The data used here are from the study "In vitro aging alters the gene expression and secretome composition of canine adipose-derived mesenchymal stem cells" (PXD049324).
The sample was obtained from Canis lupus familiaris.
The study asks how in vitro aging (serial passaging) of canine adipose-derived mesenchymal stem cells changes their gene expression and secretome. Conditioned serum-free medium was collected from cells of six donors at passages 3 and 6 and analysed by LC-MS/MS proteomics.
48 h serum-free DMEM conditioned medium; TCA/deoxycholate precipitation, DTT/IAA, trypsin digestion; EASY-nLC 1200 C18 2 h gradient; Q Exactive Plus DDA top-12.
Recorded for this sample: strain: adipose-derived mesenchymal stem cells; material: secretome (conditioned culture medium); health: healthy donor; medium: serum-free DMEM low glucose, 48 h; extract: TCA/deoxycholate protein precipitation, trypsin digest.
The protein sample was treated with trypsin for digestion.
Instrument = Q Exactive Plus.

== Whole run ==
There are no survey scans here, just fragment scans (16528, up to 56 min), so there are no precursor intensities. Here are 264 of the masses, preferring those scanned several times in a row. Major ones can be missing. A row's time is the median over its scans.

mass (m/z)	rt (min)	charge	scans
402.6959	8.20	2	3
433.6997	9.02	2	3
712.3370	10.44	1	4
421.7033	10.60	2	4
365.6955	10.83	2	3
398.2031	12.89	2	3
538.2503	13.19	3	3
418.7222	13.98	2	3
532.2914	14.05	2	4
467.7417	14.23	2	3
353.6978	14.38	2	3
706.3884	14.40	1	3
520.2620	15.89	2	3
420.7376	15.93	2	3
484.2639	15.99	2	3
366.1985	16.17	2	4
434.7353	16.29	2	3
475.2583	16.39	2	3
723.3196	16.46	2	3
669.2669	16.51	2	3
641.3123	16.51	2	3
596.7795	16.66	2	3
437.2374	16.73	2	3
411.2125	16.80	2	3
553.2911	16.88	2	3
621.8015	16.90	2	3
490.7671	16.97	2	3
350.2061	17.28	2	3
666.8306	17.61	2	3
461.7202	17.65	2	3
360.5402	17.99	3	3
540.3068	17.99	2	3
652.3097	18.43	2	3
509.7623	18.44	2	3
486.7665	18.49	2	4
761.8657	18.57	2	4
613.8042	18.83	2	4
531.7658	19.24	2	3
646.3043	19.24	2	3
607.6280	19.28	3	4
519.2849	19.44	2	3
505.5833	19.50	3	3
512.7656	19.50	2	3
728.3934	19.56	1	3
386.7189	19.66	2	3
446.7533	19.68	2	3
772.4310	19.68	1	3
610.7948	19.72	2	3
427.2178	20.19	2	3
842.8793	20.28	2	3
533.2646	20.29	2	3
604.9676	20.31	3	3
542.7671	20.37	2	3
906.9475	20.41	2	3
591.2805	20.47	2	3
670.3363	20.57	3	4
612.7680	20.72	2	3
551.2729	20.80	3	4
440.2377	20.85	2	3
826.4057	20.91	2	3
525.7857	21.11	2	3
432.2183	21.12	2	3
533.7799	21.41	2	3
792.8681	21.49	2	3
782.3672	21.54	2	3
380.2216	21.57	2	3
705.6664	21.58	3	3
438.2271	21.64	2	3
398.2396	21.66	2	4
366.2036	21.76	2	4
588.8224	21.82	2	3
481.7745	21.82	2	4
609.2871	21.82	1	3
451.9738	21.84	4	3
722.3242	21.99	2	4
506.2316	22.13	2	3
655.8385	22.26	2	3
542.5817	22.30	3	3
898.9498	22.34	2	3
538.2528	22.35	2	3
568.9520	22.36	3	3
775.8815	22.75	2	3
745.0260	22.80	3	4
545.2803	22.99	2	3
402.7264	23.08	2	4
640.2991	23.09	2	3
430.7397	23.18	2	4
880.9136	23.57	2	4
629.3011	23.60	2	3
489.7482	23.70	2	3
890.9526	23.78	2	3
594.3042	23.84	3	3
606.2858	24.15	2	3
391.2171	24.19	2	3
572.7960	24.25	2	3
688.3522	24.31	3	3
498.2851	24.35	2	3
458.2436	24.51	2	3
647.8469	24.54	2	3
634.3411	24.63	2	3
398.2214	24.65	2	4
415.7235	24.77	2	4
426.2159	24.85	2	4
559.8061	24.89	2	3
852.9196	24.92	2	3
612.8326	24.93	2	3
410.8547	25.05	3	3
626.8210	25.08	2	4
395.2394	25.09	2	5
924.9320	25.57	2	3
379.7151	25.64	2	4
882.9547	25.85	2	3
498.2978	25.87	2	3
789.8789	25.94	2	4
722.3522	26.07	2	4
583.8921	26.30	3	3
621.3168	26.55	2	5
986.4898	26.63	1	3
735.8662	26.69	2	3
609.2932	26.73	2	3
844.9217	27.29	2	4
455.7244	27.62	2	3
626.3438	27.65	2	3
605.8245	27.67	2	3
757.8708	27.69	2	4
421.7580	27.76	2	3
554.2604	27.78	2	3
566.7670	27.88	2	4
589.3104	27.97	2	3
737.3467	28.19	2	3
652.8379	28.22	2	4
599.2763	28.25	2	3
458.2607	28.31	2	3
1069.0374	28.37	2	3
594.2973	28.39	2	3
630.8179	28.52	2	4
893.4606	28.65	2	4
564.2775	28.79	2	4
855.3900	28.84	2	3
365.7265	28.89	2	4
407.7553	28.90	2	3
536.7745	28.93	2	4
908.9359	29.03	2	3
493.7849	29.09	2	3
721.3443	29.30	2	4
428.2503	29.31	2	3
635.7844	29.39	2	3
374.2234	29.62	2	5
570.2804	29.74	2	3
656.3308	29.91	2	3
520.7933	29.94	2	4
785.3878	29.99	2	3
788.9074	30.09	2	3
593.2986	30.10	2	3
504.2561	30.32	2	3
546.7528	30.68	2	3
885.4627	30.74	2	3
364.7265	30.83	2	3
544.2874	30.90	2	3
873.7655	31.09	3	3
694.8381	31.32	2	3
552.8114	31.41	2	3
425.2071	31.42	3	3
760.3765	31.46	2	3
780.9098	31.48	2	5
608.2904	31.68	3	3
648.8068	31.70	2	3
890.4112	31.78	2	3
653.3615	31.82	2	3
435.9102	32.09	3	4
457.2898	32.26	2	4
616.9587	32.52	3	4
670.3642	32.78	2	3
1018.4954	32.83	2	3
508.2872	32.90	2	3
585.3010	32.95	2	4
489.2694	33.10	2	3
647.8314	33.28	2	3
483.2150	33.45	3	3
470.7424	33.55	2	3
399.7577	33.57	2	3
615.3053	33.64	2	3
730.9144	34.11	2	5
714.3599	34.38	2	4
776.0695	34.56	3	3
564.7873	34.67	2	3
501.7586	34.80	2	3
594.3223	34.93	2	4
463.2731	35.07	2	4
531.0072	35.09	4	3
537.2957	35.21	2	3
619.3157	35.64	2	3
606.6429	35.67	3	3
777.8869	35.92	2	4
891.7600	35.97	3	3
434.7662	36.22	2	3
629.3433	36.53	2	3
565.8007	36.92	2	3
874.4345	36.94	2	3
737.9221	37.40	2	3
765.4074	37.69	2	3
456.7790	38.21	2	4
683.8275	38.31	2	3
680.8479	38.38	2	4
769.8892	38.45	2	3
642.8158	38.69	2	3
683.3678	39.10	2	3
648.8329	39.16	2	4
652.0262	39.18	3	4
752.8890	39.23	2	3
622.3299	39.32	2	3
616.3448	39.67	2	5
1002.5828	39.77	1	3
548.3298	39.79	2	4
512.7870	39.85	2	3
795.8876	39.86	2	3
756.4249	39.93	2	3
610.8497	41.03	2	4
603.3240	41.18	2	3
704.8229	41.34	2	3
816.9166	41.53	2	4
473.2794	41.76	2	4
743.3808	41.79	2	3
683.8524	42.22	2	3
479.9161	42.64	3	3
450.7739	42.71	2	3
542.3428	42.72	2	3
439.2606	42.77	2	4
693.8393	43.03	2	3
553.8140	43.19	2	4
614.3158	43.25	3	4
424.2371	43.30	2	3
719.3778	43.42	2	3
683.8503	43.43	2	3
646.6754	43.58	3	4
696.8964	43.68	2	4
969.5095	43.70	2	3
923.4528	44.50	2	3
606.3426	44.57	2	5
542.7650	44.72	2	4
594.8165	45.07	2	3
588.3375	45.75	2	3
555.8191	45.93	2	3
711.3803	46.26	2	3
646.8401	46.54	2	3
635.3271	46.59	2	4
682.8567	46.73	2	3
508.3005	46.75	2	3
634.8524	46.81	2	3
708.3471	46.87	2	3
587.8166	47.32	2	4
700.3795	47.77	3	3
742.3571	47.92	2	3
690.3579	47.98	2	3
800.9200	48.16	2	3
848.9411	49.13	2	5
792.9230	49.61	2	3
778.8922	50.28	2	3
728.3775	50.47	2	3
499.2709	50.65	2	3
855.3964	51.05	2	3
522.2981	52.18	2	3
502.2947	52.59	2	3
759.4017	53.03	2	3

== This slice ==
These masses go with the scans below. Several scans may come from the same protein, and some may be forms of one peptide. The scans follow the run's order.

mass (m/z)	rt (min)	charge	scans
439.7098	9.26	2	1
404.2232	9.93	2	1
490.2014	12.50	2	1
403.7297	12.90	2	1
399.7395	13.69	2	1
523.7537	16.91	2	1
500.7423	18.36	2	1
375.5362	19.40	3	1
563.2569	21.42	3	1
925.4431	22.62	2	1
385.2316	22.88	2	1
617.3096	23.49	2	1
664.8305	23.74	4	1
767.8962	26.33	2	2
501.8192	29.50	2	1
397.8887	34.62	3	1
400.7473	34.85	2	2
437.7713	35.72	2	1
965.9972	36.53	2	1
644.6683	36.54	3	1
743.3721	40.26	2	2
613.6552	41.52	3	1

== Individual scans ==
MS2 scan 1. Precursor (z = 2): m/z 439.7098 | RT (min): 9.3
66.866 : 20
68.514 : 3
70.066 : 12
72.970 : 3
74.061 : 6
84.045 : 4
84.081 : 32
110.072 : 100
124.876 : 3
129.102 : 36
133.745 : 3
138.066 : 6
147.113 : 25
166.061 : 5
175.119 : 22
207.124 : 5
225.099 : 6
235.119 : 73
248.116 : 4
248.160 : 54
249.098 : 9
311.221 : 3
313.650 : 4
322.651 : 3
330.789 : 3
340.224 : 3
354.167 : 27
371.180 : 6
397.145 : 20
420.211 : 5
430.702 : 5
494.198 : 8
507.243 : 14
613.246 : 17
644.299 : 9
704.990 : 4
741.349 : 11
Interpreted peaks:
147.11 → y1
248.16 → y2
420.21 → y4
507.24 → y5
644.30 → y6
322.65 → y6^2
741.35 → y7
371.18 → y7^2
235.12 → b2
129.10 → y1-H2O
313.65 → y6-H2O^2
354.17 → b3-H2O
613.25 → b6-H2O
207.12 → a2
430.70 → prec-H2O^2
225.10 → HS internal
397.15 → HSGD internal
494.20 → PHSGD internal
70.07 → immonium P
74.06 → immonium T
84.08 → immonium K-NH3
110.07 → immonium H
Interpretation: HPHSGDTK
Match probability: 0.99
Also possible: -
From: Death associated protein (DAP, A0A8I3PAX5)

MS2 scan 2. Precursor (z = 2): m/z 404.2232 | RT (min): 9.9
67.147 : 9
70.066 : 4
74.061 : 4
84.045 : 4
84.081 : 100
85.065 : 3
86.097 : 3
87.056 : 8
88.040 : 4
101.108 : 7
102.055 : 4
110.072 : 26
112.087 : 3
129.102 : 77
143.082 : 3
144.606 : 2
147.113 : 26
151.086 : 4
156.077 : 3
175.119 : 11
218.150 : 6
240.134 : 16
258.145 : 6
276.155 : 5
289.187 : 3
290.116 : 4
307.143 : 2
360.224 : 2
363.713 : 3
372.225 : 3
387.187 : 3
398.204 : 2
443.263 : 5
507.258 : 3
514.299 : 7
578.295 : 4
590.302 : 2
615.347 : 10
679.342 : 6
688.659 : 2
Interpreted peaks:
147.11 → y1
218.15 → y2
289.19 → y3
360.22 → y4
507.26 → y5
578.30 → y6
679.34 → y7
590.30 → b6
129.10 → y1-H2O
443.26 → y5-CH4SO
514.30 → y6-CH4SO
615.35 → y7-CH4SO
101.11 → a1
372.23 → prec-CH4SO^2
74.06 → immonium T
84.08 → immonium K-NH3
Interpretation: KTAM(ox)AAAK
Match probability: 0.90
Also possible: -
From: Large ribosomal subunit protein eL24 (RPL24, A0A8C0NRA6)

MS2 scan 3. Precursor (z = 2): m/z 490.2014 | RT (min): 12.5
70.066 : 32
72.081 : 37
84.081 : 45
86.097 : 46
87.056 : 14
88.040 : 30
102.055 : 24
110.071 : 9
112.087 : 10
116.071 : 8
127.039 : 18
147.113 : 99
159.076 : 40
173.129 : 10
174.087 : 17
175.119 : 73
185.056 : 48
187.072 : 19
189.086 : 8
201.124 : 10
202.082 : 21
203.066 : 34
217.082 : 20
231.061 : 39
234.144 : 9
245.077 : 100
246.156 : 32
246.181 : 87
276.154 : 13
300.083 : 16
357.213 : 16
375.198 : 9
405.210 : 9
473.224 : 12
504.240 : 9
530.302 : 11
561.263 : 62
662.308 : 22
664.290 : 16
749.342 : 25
Interpreted peaks:
175.12 → y1
246.16 → y2
375.20 → y3
504.24 → y4
561.26 → y5
662.31 → y6
749.34 → y7
231.06 → b2
300.08 → b3-H2O
88.04 → a1
203.07 → a2
102.06 → immonium E
112.09 → immonium R-NH3
Interpretation: DDSTGEEAR
Match probability: 0.99
Also possible: -
From: Inactive tyrosine-protein kinase 7 (PTK7, A0A8C0QD72)

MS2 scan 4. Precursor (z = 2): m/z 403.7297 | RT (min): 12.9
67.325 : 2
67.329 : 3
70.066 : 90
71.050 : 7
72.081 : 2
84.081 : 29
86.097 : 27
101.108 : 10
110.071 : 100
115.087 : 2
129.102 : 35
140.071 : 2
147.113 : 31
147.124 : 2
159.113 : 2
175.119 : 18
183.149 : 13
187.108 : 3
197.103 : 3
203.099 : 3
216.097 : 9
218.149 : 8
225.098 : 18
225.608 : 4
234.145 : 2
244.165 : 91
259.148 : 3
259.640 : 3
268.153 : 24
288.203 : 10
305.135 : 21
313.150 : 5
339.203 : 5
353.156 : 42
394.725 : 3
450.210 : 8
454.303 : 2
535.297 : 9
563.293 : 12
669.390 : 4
Interpreted peaks:
147.11 → y1
244.17 → y2
454.30 → y4
669.39 → y6
225.10 → b2
353.16 → b3
450.21 → b4
225.61 → b4^2
563.29 → b5
129.10 → y1-H2O
197.10 → a2
535.30 → a5
394.73 → prec-H2O^2
216.10 → SQ internal
313.15 → SQP internal
339.20 → QPI internal
70.07 → immonium P
84.08 → immonium K-NH3
86.10 → immonium L/I
101.11 → immonium K
110.07 → immonium H
Interpretation: HSQPIPK
Match probability: 0.99
Also possible: -
From: Pirin (PIR, A0A8C0YXE9)

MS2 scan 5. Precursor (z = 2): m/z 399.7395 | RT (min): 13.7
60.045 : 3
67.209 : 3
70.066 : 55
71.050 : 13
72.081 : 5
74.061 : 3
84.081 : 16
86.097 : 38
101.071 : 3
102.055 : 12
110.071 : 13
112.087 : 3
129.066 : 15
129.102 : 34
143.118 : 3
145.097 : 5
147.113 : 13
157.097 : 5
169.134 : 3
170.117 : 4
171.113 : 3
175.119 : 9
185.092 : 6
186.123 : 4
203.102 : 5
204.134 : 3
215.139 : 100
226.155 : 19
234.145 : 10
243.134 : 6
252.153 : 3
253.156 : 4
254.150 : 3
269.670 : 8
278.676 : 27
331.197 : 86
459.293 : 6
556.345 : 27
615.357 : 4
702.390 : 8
Interpreted peaks:
147.11 → y1
234.15 → y2
331.20 → y3
459.29 → y4
556.35 → y5
278.68 → y5^2
243.13 → b2
129.10 → y1-H2O
269.67 → y5-H2O^2
102.06 → a1
215.14 → a2
157.10 → PS-CO internal
185.09 → PS internal
226.16 → PK internal
60.05 → immonium S
70.07 → immonium P
84.08 → immonium K-NH3
86.10 → immonium L/I
Interpretation: EIPKPSK
Match probability: 0.85
Also possible: -
From: Pirin (PIR, A0A8C0YXE9)

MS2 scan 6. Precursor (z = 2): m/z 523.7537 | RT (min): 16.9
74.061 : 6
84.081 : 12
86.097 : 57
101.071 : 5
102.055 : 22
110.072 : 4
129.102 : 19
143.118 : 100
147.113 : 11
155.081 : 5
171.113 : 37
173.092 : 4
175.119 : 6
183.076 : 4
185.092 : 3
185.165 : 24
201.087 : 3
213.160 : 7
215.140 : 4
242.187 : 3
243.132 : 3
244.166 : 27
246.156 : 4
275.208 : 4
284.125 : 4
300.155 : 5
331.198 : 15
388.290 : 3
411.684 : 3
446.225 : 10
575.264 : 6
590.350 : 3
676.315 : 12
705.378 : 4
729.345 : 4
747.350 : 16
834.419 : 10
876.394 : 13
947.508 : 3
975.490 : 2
Interpreted peaks:
147.11 → y1
244.17 → y2
331.20 → y3
446.23 → y4
575.26 → y5
676.32 → y6
747.35 → y7
876.39 → y8
171.11 → b2
300.16 → b3
129.10 → y1-H2O
729.35 → y7-H2O
143.12 → a2
155.08 → AT-H2O internal
173.09 → AT internal
183.08 → EA-H2O internal
185.09 → SP internal
201.09 → EA internal
215.14 → LE-CO internal
243.13 → LE internal
74.06 → immonium T
84.08 → immonium K-NH3
86.10 → immonium L/I
102.06 → immonium E
Interpretation: GLEATEDSPK
Match probability: 0.99
Also possible: -
From: Alanine--tRNA ligase (AARS1, A0A8P0TIT8)

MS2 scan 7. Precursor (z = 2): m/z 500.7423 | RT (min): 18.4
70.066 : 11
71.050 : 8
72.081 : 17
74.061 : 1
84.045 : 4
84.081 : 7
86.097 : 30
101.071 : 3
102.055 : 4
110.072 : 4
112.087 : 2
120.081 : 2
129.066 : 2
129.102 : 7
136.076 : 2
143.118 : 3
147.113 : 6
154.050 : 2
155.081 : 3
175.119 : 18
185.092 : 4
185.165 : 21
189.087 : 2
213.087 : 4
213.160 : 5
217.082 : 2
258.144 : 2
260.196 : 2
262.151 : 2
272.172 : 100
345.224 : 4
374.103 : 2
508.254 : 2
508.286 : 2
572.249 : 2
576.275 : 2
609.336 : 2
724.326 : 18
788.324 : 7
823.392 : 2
Interpreted peaks:
175.12 → y1
262.15 → y2
572.25 → y4
788.32 → y6
213.16 → b2
508.25 → y4-CH4SO
724.33 → y6-CH4SO
823.39 → y7-CH4SO
185.17 → a2
72.08 → immonium V
84.05 → immonium E-H2O
86.10 → immonium L/I
102.06 → immonium E
112.09 → immonium R-NH3
136.08 → immonium Y
Interpretation: LVSEYM(ox)SR
Match probability: 0.98
Also possible: -
From: S-(hydroxymethyl)glutathione dehydrogenase (ADH5, A0A8C0P4Y3)

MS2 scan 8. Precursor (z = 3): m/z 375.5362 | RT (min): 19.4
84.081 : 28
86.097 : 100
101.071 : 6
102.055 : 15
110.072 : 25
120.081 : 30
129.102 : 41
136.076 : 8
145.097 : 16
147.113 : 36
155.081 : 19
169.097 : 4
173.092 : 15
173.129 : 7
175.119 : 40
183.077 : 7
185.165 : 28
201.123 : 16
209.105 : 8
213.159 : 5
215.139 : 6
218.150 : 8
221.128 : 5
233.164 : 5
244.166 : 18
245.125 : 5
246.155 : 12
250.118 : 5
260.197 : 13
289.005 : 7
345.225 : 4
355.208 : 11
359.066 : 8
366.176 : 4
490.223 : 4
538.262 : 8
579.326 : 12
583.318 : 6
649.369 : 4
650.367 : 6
Interpreted peaks:
147.11 → y1
218.15 → y2
355.21 → y3
583.32 → y5
213.16 → b2
129.10 → y1-H2O
201.12 → y2-NH3
185.17 → a2
366.18 → DIH internal
84.08 → immonium K-NH3
86.10 → immonium L/I
102.06 → immonium E
110.07 → immonium H
Interpretation: VIEAEDIHAK
Match probability: 0.99
Also possible: -
From: Methanethiol oxidase (SELENBP1, A0A8C0SJE9)

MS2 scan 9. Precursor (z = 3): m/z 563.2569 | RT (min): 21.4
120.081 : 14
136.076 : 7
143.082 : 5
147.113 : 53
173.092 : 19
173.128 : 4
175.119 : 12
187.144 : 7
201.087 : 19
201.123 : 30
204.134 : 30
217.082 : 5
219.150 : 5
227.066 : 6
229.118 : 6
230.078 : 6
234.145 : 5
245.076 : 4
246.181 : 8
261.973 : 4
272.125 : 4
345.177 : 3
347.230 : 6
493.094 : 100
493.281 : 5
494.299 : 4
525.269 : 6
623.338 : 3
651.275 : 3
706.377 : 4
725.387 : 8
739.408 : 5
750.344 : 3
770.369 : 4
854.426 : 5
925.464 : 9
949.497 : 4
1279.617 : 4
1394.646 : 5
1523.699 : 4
Interpreted peaks:
147.11 → y1
246.18 → y2
347.23 → y3
494.30 → y4
623.34 → y5
770.37 → y6
229.12 → b2
706.38 → y6-CH4SO
949.50 → y8-CH4SO
1279.62 → y11-CH4SO
1394.65 → y12-CH4SO
201.12 → a2
120.08 → immonium F
Interpretation: VEDNSEDKM(ox)EFTVK at M+1
Match probability: 0.99
Also possible: -
From: Alanine--tRNA ligase (AARS1, A0A8P0TIT8)

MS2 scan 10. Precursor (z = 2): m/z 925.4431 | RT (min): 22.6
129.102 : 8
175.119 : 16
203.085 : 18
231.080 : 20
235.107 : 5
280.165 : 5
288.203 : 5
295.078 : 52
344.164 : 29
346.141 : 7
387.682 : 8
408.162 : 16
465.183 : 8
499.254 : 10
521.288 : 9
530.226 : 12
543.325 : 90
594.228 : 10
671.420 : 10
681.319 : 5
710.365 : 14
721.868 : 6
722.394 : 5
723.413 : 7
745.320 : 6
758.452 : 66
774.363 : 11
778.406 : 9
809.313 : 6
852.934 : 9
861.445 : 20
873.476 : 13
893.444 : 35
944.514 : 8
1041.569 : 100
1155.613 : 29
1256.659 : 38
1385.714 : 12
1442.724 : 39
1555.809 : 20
Interpreted peaks:
175.12 → y1
288.20 → y2
543.33 → y5
671.42 → y6
758.45 → y7
873.48 → y8
944.51 → y9
1041.57 → y10
521.29 → y10^2
1155.61 → y11
1256.66 → y12
1385.71 → y13
1442.72 → y14
721.87 → y14^2
1555.81 → y15
778.41 → y15^2
295.08 → b2
408.16 → b3
465.18 → b4
594.23 → b5
809.31 → b7
231.08 → b2-CH4SO
344.16 → b3-CH4SO
530.23 → b5-CH4SO
745.32 → b7-CH4SO
893.44 → prec-CH4SO^2
499.25 → PADSK internal
Interpretation: M(ox)M(ox)LGETNPADSKPGTIR
Match probability: 0.99
Also possible: -
From: Nucleoside diphosphate kinase B (NME2, Q50KA8)

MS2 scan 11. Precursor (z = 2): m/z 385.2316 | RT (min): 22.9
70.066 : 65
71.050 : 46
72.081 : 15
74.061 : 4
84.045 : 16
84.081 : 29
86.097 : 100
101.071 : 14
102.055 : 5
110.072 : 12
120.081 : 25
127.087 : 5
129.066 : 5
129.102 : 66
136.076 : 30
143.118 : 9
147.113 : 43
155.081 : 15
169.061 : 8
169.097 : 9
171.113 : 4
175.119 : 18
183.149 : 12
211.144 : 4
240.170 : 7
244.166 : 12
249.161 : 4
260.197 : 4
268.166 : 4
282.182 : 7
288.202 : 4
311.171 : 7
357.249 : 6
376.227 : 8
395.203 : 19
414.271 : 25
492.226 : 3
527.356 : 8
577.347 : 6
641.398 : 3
Interpreted peaks:
147.11 → y1
260.20 → y2
357.25 → y3
414.27 → y4
527.36 → y5
641.40 → y7
129.10 → y1-H2O
169.06 → b2-NH3
395.20 → b5-H2O
101.07 → a1
376.23 → prec-H2O^2
127.09 → GP-CO internal
143.12 → GL-CO internal
155.08 → GP internal
171.11 → GL internal
183.15 → PI-CO internal
211.14 → PI internal
268.17 → LGP internal
70.07 → immonium P
84.05 → immonium Q-NH3
84.08 → immonium K-NH3
86.10 → immonium L/I
Interpretation: QGGLGPIK
Match probability: 0.99
Also possible: -
From: a variant or close relative of Peroxiredoxin-1 (PRDX1, A0A8P0N7B2)

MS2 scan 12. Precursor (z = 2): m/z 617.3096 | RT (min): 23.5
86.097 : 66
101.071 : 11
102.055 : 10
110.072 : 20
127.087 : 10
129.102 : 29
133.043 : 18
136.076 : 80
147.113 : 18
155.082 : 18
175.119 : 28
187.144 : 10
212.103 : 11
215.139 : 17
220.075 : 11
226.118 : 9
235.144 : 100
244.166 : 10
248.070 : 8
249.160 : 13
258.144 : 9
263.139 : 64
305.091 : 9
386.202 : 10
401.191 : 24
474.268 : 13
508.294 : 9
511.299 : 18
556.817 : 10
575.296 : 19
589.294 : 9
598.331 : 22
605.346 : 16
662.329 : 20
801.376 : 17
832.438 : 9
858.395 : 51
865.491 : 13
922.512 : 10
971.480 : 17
Interpreted peaks:
147.11 → y1
474.27 → y4
589.29 → y5
801.38 → y7
401.19 → y7^2
858.40 → y8
971.48 → y9
263.14 → b2
129.10 → y1-H2O
258.14 → y2-NH3
386.20 → y3-NH3
235.14 → a2
127.09 → GP-CO internal
155.08 → GP internal
86.10 → immonium L/I
101.07 → immonium Q
136.08 → immonium Y
Interpretation: VYIGPDDAQQK
Match probability: 0.99
Also possible: -
From: Pirin (PIR, A0A8C0YXE9)

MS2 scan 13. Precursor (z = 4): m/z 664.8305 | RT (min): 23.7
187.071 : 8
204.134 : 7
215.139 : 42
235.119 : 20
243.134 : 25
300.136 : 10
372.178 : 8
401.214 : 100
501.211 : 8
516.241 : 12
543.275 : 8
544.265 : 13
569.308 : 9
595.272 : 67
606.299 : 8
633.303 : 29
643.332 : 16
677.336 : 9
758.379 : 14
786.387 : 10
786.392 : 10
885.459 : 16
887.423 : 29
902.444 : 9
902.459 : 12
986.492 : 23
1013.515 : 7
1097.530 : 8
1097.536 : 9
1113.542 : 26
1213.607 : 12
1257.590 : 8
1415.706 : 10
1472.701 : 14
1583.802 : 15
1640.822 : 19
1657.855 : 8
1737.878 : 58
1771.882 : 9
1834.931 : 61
Interpreted peaks:
401.21 → y3
516.24 → y4
758.38 → y6
887.42 → y7
986.49 → y8
1213.61 → y10
1472.70 → y13
243.13 → b2
786.39 → b7
885.46 → b8
1097.53 → y9-NH3
215.14 → a2
372.18 → PHH internal
544.27 → PHHTA internal
643.33 → PHHTAV internal
Interpretation: IEPHHTAVLGEGDSVQVENKDPER
Match probability: 0.90
Also possible: -
From: Pirin (PIR, A0A8C0YXE9)

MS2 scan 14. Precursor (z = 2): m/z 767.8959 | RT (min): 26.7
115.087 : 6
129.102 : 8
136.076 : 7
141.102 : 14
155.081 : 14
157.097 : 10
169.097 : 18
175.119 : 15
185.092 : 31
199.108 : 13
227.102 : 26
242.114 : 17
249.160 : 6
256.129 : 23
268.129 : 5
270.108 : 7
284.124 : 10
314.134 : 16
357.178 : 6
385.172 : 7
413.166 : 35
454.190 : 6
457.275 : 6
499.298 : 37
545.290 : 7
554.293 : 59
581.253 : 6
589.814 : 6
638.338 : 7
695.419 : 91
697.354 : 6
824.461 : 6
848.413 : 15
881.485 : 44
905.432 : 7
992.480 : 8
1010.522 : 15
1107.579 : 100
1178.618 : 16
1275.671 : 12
Interpreted peaks:
175.12 → y1
499.30 → y4
695.42 → y6
824.46 → y7
881.49 → y8
1010.52 → y9
1107.58 → y10
554.29 → y10^2
1178.62 → y11
589.81 → y11^2
1275.67 → y12
638.34 → y12^2
357.18 → b4
545.29 → y10-H2O^2
155.08 → b2-H2O
242.11 → b3-H2O
141.10 → PA-CO internal
157.10 → SP-CO internal
169.10 → PA internal
185.09 → SP internal
199.11 → PE-CO internal
227.10 → PE internal
256.13 → SPA internal
284.12 → PEG internal
413.17 → PEGE internal
581.25 → PAPEGE internal
Interpretation: ATSPAPEGEPVPQVR
Match probability: 0.99
Also possible: -
From: Apoptosis-inducing factor 1, mitochondrial (AIFM1, A0A8P0SMS5)

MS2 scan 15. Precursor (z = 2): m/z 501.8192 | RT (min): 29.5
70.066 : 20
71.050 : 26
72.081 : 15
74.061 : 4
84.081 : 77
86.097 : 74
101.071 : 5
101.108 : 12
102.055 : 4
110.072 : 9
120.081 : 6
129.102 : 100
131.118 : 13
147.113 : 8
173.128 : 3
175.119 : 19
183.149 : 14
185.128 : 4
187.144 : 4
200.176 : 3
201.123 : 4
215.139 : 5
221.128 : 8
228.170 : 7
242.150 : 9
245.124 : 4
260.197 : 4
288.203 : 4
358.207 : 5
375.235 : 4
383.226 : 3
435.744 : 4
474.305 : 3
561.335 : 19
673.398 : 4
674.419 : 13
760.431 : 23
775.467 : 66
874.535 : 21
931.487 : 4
Interpreted peaks:
175.12 → y1
375.24 → y3
474.31 → y4
561.34 → y5
674.42 → y6
775.47 → y7
874.54 → y8
228.17 → b2
245.12 → y2-NH3
358.21 → y3-NH3
101.11 → a1
200.18 → a2
173.13 → VT-CO internal
187.14 → TL-CO internal
201.12 → VT internal
215.14 → TL internal
72.08 → immonium V
74.06 → immonium T
84.08 → immonium K-NH3
86.10 → immonium L/I
Interpretation: KVTLSVLSR
Match probability: 0.99
Also possible: -
From: Pirin (PIR, A0A8C0YXE9)

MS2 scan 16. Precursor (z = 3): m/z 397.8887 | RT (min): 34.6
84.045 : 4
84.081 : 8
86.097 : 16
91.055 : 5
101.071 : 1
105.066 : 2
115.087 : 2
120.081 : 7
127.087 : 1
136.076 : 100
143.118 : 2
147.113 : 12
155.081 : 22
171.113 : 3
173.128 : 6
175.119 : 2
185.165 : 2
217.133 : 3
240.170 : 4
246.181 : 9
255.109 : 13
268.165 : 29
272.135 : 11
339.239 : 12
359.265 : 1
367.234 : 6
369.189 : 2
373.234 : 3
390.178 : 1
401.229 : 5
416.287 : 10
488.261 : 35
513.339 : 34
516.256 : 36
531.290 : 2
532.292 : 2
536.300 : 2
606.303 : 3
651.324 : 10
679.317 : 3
Interpreted peaks:
147.11 → y1
246.18 → y2
359.27 → y3
416.29 → y4
513.34 → y5
272.14 → b2
369.19 → b3
516.26 → b4
679.32 → b5
255.11 → b2-NH3
488.26 → a4
651.32 → a5
127.09 → PG-CO internal
143.12 → GL-CO internal
155.08 → PG internal
171.11 → GL internal
268.17 → PGL internal
367.23 → PGLV internal
401.23 → RPF internal
84.08 → immonium K-NH3
86.10 → immonium L/I
120.08 → immonium F
136.08 → immonium Y
Interpretation: DRPFYPGLVK
Match probability: 0.99
Also possible: -
From: Nucleoside diphosphate kinase B (NME2, Q50KA8)

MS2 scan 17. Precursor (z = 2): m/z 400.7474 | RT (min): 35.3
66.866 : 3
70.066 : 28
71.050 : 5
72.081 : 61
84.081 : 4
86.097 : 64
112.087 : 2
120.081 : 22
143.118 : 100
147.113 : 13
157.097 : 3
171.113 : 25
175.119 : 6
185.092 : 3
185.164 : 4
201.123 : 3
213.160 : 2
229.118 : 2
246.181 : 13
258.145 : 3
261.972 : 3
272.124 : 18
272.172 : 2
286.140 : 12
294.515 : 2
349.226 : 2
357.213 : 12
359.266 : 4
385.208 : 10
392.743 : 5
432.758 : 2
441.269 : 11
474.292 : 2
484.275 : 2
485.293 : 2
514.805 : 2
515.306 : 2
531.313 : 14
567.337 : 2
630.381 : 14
Interpreted peaks:
147.11 → y1
246.18 → y2
359.27 → y3
474.29 → y4
531.31 → y5
630.38 → y6
171.11 → b2
143.12 → a2
157.10 → VG internal
185.16 → LV-CO internal
201.12 → DI-CO internal
213.16 → LV internal
229.12 → DI internal
272.12 → VGD internal
286.14 → GDI internal
385.21 → LVGD internal
72.08 → immonium V
84.08 → immonium K-NH3
86.10 → immonium L/I
Interpretation: GLVGDIVK
Match probability: 0.99
Also possible: -
From: Nucleoside diphosphate kinase B (NME2, Q50KA8)

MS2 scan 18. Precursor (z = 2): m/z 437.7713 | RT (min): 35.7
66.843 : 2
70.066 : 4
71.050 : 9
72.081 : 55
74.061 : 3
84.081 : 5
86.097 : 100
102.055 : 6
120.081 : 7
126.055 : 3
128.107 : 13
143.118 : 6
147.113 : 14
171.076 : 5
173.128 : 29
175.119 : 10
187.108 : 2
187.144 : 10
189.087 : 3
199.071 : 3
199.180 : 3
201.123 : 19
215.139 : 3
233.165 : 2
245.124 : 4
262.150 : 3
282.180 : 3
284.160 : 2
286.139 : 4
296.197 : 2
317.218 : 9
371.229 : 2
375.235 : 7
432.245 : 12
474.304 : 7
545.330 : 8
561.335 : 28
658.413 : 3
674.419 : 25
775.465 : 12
Against scan 15, the neutral mass is about 128.10 Da lighter. The peaks in common include that scan's y1, y3, y4, y5, y6 and y7.
Interpreted peaks:
175.12 → y1
262.15 → y2
375.24 → y3
474.30 → y4
561.34 → y5
674.42 → y6
775.47 → y7
201.12 → b2
245.12 → y2-NH3
296.20 → b3-H2O
173.13 → a2
187.11 → SV internal
187.14 → TL-CO internal
215.14 → TL internal
72.08 → immonium V
74.06 → immonium T
86.10 → immonium L/I
Interpretation: VTLSVLSR
Match probability: 0.99
Also possible: -
From: Pirin (PIR, A0A8C0YXE9)
Probably mixed in: ESILDGLK (2+, m/z 437.75): y1 147.11, y3 317.22, y4 432.25, y5 545.33, y6 658.41

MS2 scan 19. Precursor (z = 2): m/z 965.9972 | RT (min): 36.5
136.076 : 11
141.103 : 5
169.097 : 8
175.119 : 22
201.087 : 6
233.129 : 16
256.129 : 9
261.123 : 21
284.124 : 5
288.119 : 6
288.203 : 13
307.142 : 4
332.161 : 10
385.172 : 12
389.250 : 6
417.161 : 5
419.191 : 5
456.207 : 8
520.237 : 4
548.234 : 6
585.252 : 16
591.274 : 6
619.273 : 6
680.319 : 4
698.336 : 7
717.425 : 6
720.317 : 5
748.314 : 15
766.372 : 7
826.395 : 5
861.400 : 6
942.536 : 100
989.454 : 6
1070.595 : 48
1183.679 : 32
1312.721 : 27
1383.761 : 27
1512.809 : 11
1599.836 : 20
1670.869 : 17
Interpreted peaks:
175.12 → y1
288.20 → y2
389.25 → y3
717.43 → y6
942.54 → y8
1070.60 → y9
1183.68 → y10
1312.72 → y11
1383.76 → y12
1512.81 → y13
1599.84 → y14
1670.87 → y15
261.12 → b2
332.16 → b3
419.19 → b4
548.23 → b5
619.27 → b6
748.31 → b7
861.40 → b8
989.45 → b9
233.13 → a2
520.24 → a5
591.27 → a6
720.32 → a7
141.10 → PA-CO internal
169.10 → PA internal
201.09 → EA internal
256.13 → PAS internal
288.12 → ASE internal
385.17 → PASE internal
417.16 → SEAE internal
456.21 → PASEA internal
585.25 → PASEAE internal
136.08 → immonium Y
Interpretation: YPASEAEIQPQTQVTLR
Match probability: 0.99
Also possible: -
From: Inactive tyrosine-protein kinase 7 (PTK7, A0A8C0QD72)

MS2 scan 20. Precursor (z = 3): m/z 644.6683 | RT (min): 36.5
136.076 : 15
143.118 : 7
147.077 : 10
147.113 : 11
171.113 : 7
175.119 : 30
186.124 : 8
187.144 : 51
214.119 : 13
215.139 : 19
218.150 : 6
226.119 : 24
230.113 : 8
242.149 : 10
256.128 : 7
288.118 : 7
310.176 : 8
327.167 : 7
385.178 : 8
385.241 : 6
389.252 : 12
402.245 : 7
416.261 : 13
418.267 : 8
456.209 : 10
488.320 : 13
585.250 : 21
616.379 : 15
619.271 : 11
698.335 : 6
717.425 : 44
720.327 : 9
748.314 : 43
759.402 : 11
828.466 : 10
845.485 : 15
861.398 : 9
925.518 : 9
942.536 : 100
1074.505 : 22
Interpreted peaks:
175.12 → y1
389.25 → y3
488.32 → y4
616.38 → y5
717.43 → y6
845.49 → y7
942.54 → y8
619.27 → b6
748.31 → b7
861.40 → b8
186.12 → y3-H2O^2
828.47 → y7-NH3
925.52 → y8-NH3
187.14 → TL-CO internal
215.14 → TL internal
226.12 → QP internal
230.11 → QT internal
242.15 → IQ internal
256.13 → PAS internal
288.12 → ASE internal
327.17 → PQT internal
456.21 → PASEA internal
585.25 → PASEAE internal
136.08 → immonium Y
Interpretation: YPASEAEIQPQTQVTLR at M+1
Match probability: 0.99
Also possible: -
From: Inactive tyrosine-protein kinase 7 (PTK7, A0A8C0QD72)

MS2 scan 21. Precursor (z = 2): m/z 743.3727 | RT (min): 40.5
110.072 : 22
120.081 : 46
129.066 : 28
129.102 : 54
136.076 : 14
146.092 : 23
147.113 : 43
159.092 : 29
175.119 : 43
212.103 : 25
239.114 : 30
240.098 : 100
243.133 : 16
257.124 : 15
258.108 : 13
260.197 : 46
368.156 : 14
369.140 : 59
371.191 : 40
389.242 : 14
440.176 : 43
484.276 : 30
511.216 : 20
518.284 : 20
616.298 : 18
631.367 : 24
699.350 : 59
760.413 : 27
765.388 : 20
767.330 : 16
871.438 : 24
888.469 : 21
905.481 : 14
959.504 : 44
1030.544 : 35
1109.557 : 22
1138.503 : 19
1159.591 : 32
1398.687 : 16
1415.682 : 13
Interpreted peaks:
175.12 → y1
765.39 → y7
1109.56 → y11
120.08 → immonium F
Interpretation: FTQGSSLSFAAVDR
Match probability: 0.60
Also possible: -
From: Inactive tyrosine-protein kinase 7 (PTK7, A0A8C0QD72), if the peptide is right

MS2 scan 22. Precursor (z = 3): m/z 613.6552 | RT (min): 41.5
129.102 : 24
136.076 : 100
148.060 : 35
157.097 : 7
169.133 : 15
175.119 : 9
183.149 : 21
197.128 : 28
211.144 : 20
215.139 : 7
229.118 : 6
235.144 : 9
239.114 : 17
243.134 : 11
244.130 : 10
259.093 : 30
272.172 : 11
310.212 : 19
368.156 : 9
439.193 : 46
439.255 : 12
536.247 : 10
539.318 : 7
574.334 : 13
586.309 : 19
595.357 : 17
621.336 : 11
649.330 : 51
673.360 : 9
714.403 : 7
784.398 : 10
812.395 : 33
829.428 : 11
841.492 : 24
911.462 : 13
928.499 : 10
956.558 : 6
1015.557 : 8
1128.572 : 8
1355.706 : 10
Interpreted peaks:
148.06 → y1
586.31 → y5
714.40 → y6
829.43 → y7
928.50 → y8
239.11 → b2
368.16 → b3
439.19 → b4
536.25 → b5
649.33 → b6
812.40 → b7
911.46 → b8
259.09 → y2-H2O
621.34 → a6
784.40 → a7
169.13 → PV-CO internal
183.15 → PL-CO internal
197.13 → PV internal
211.14 → PL internal
215.14 → LE-CO internal
243.13 → LE internal
244.13 → DK internal
310.21 → PVL internal
439.26 → PVLE internal
136.08 → immonium Y
Interpretation: HTEAPLYVVDKPVLEE
Match probability: 0.99
Also possible: -
From: Inactive tyrosine-protein kinase 7 (PTK7, A0A8C0QD72)

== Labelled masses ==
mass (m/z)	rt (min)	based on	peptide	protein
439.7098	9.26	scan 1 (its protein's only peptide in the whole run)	HPHSGDTK	DAP (rests on one peptide)
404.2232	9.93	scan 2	KTAM(ox)AAAK	RPL24
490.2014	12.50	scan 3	DDSTGEEAR	PTK7
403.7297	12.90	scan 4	HSQPIPK	PIR
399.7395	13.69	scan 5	EIPKPSK	PIR
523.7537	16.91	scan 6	GLEATEDSPK	AARS1
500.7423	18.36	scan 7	LVSEYM(ox)SR	ADH5
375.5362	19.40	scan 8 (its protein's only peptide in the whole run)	VIEAEDIHAK	SELENBP1 (rests on one peptide)
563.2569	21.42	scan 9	VEDNSEDKM(ox)EFTVK at M+1	AARS1
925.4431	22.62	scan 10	M(ox)M(ox)LGETNPADSKPGTIR	NME2
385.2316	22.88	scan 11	QGGLGPIK	a variant or close relative of PRDX1
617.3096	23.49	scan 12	VYIGPDDAQQK	PIR
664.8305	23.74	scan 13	IEPHHTAVLGEGDSVQVENKDPER	PIR
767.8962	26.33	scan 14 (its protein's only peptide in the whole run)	ATSPAPEGEPVPQVR	AIFM1 (rests on one peptide)
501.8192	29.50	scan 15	KVTLSVLSR	PIR
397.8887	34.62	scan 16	DRPFYPGLVK	NME2
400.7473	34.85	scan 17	GLVGDIVK	NME2
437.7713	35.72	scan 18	VTLSVLSR	PIR
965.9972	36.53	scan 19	YPASEAEIQPQTQVTLR	PTK7
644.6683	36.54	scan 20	YPASEAEIQPQTQVTLR at M+1	PTK7
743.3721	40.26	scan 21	FTQGSSLSFAAVDR (uncertain)	PTK7, if the peptide is right
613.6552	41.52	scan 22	HTEAPLYVVDKPVLEE	PTK7

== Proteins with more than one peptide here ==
- Scans 3, 19, 20 and 22: 3 peptides of Inactive tyrosine-protein kinase 7 (PTK7, A0A8C0QD72). These scans cover residues 105-113, 133-149 and 674-689 of its 1070 residues. Scan 21 may belong here too.
- Scans 4, 5, 12, 13, 15 and 18: 6 peptides of Pirin (PIR, A0A8C0YXE9). These scans cover residues 6-14, 138-144, 182-188 and 201-235 of its 290 residues.
- Scans 6 and 9: 2 peptides of Alanine--tRNA ligase (AARS1, A0A8P0TIT8). These scans cover residues 477-486 and 551-564 of its 997 residues.
- Scans 10, 16 and 17: 3 peptides of Nucleoside diphosphate kinase B (NME2, Q50KA8). These scans cover residues 19-26, 57-66 and 89-105 of its 152 residues.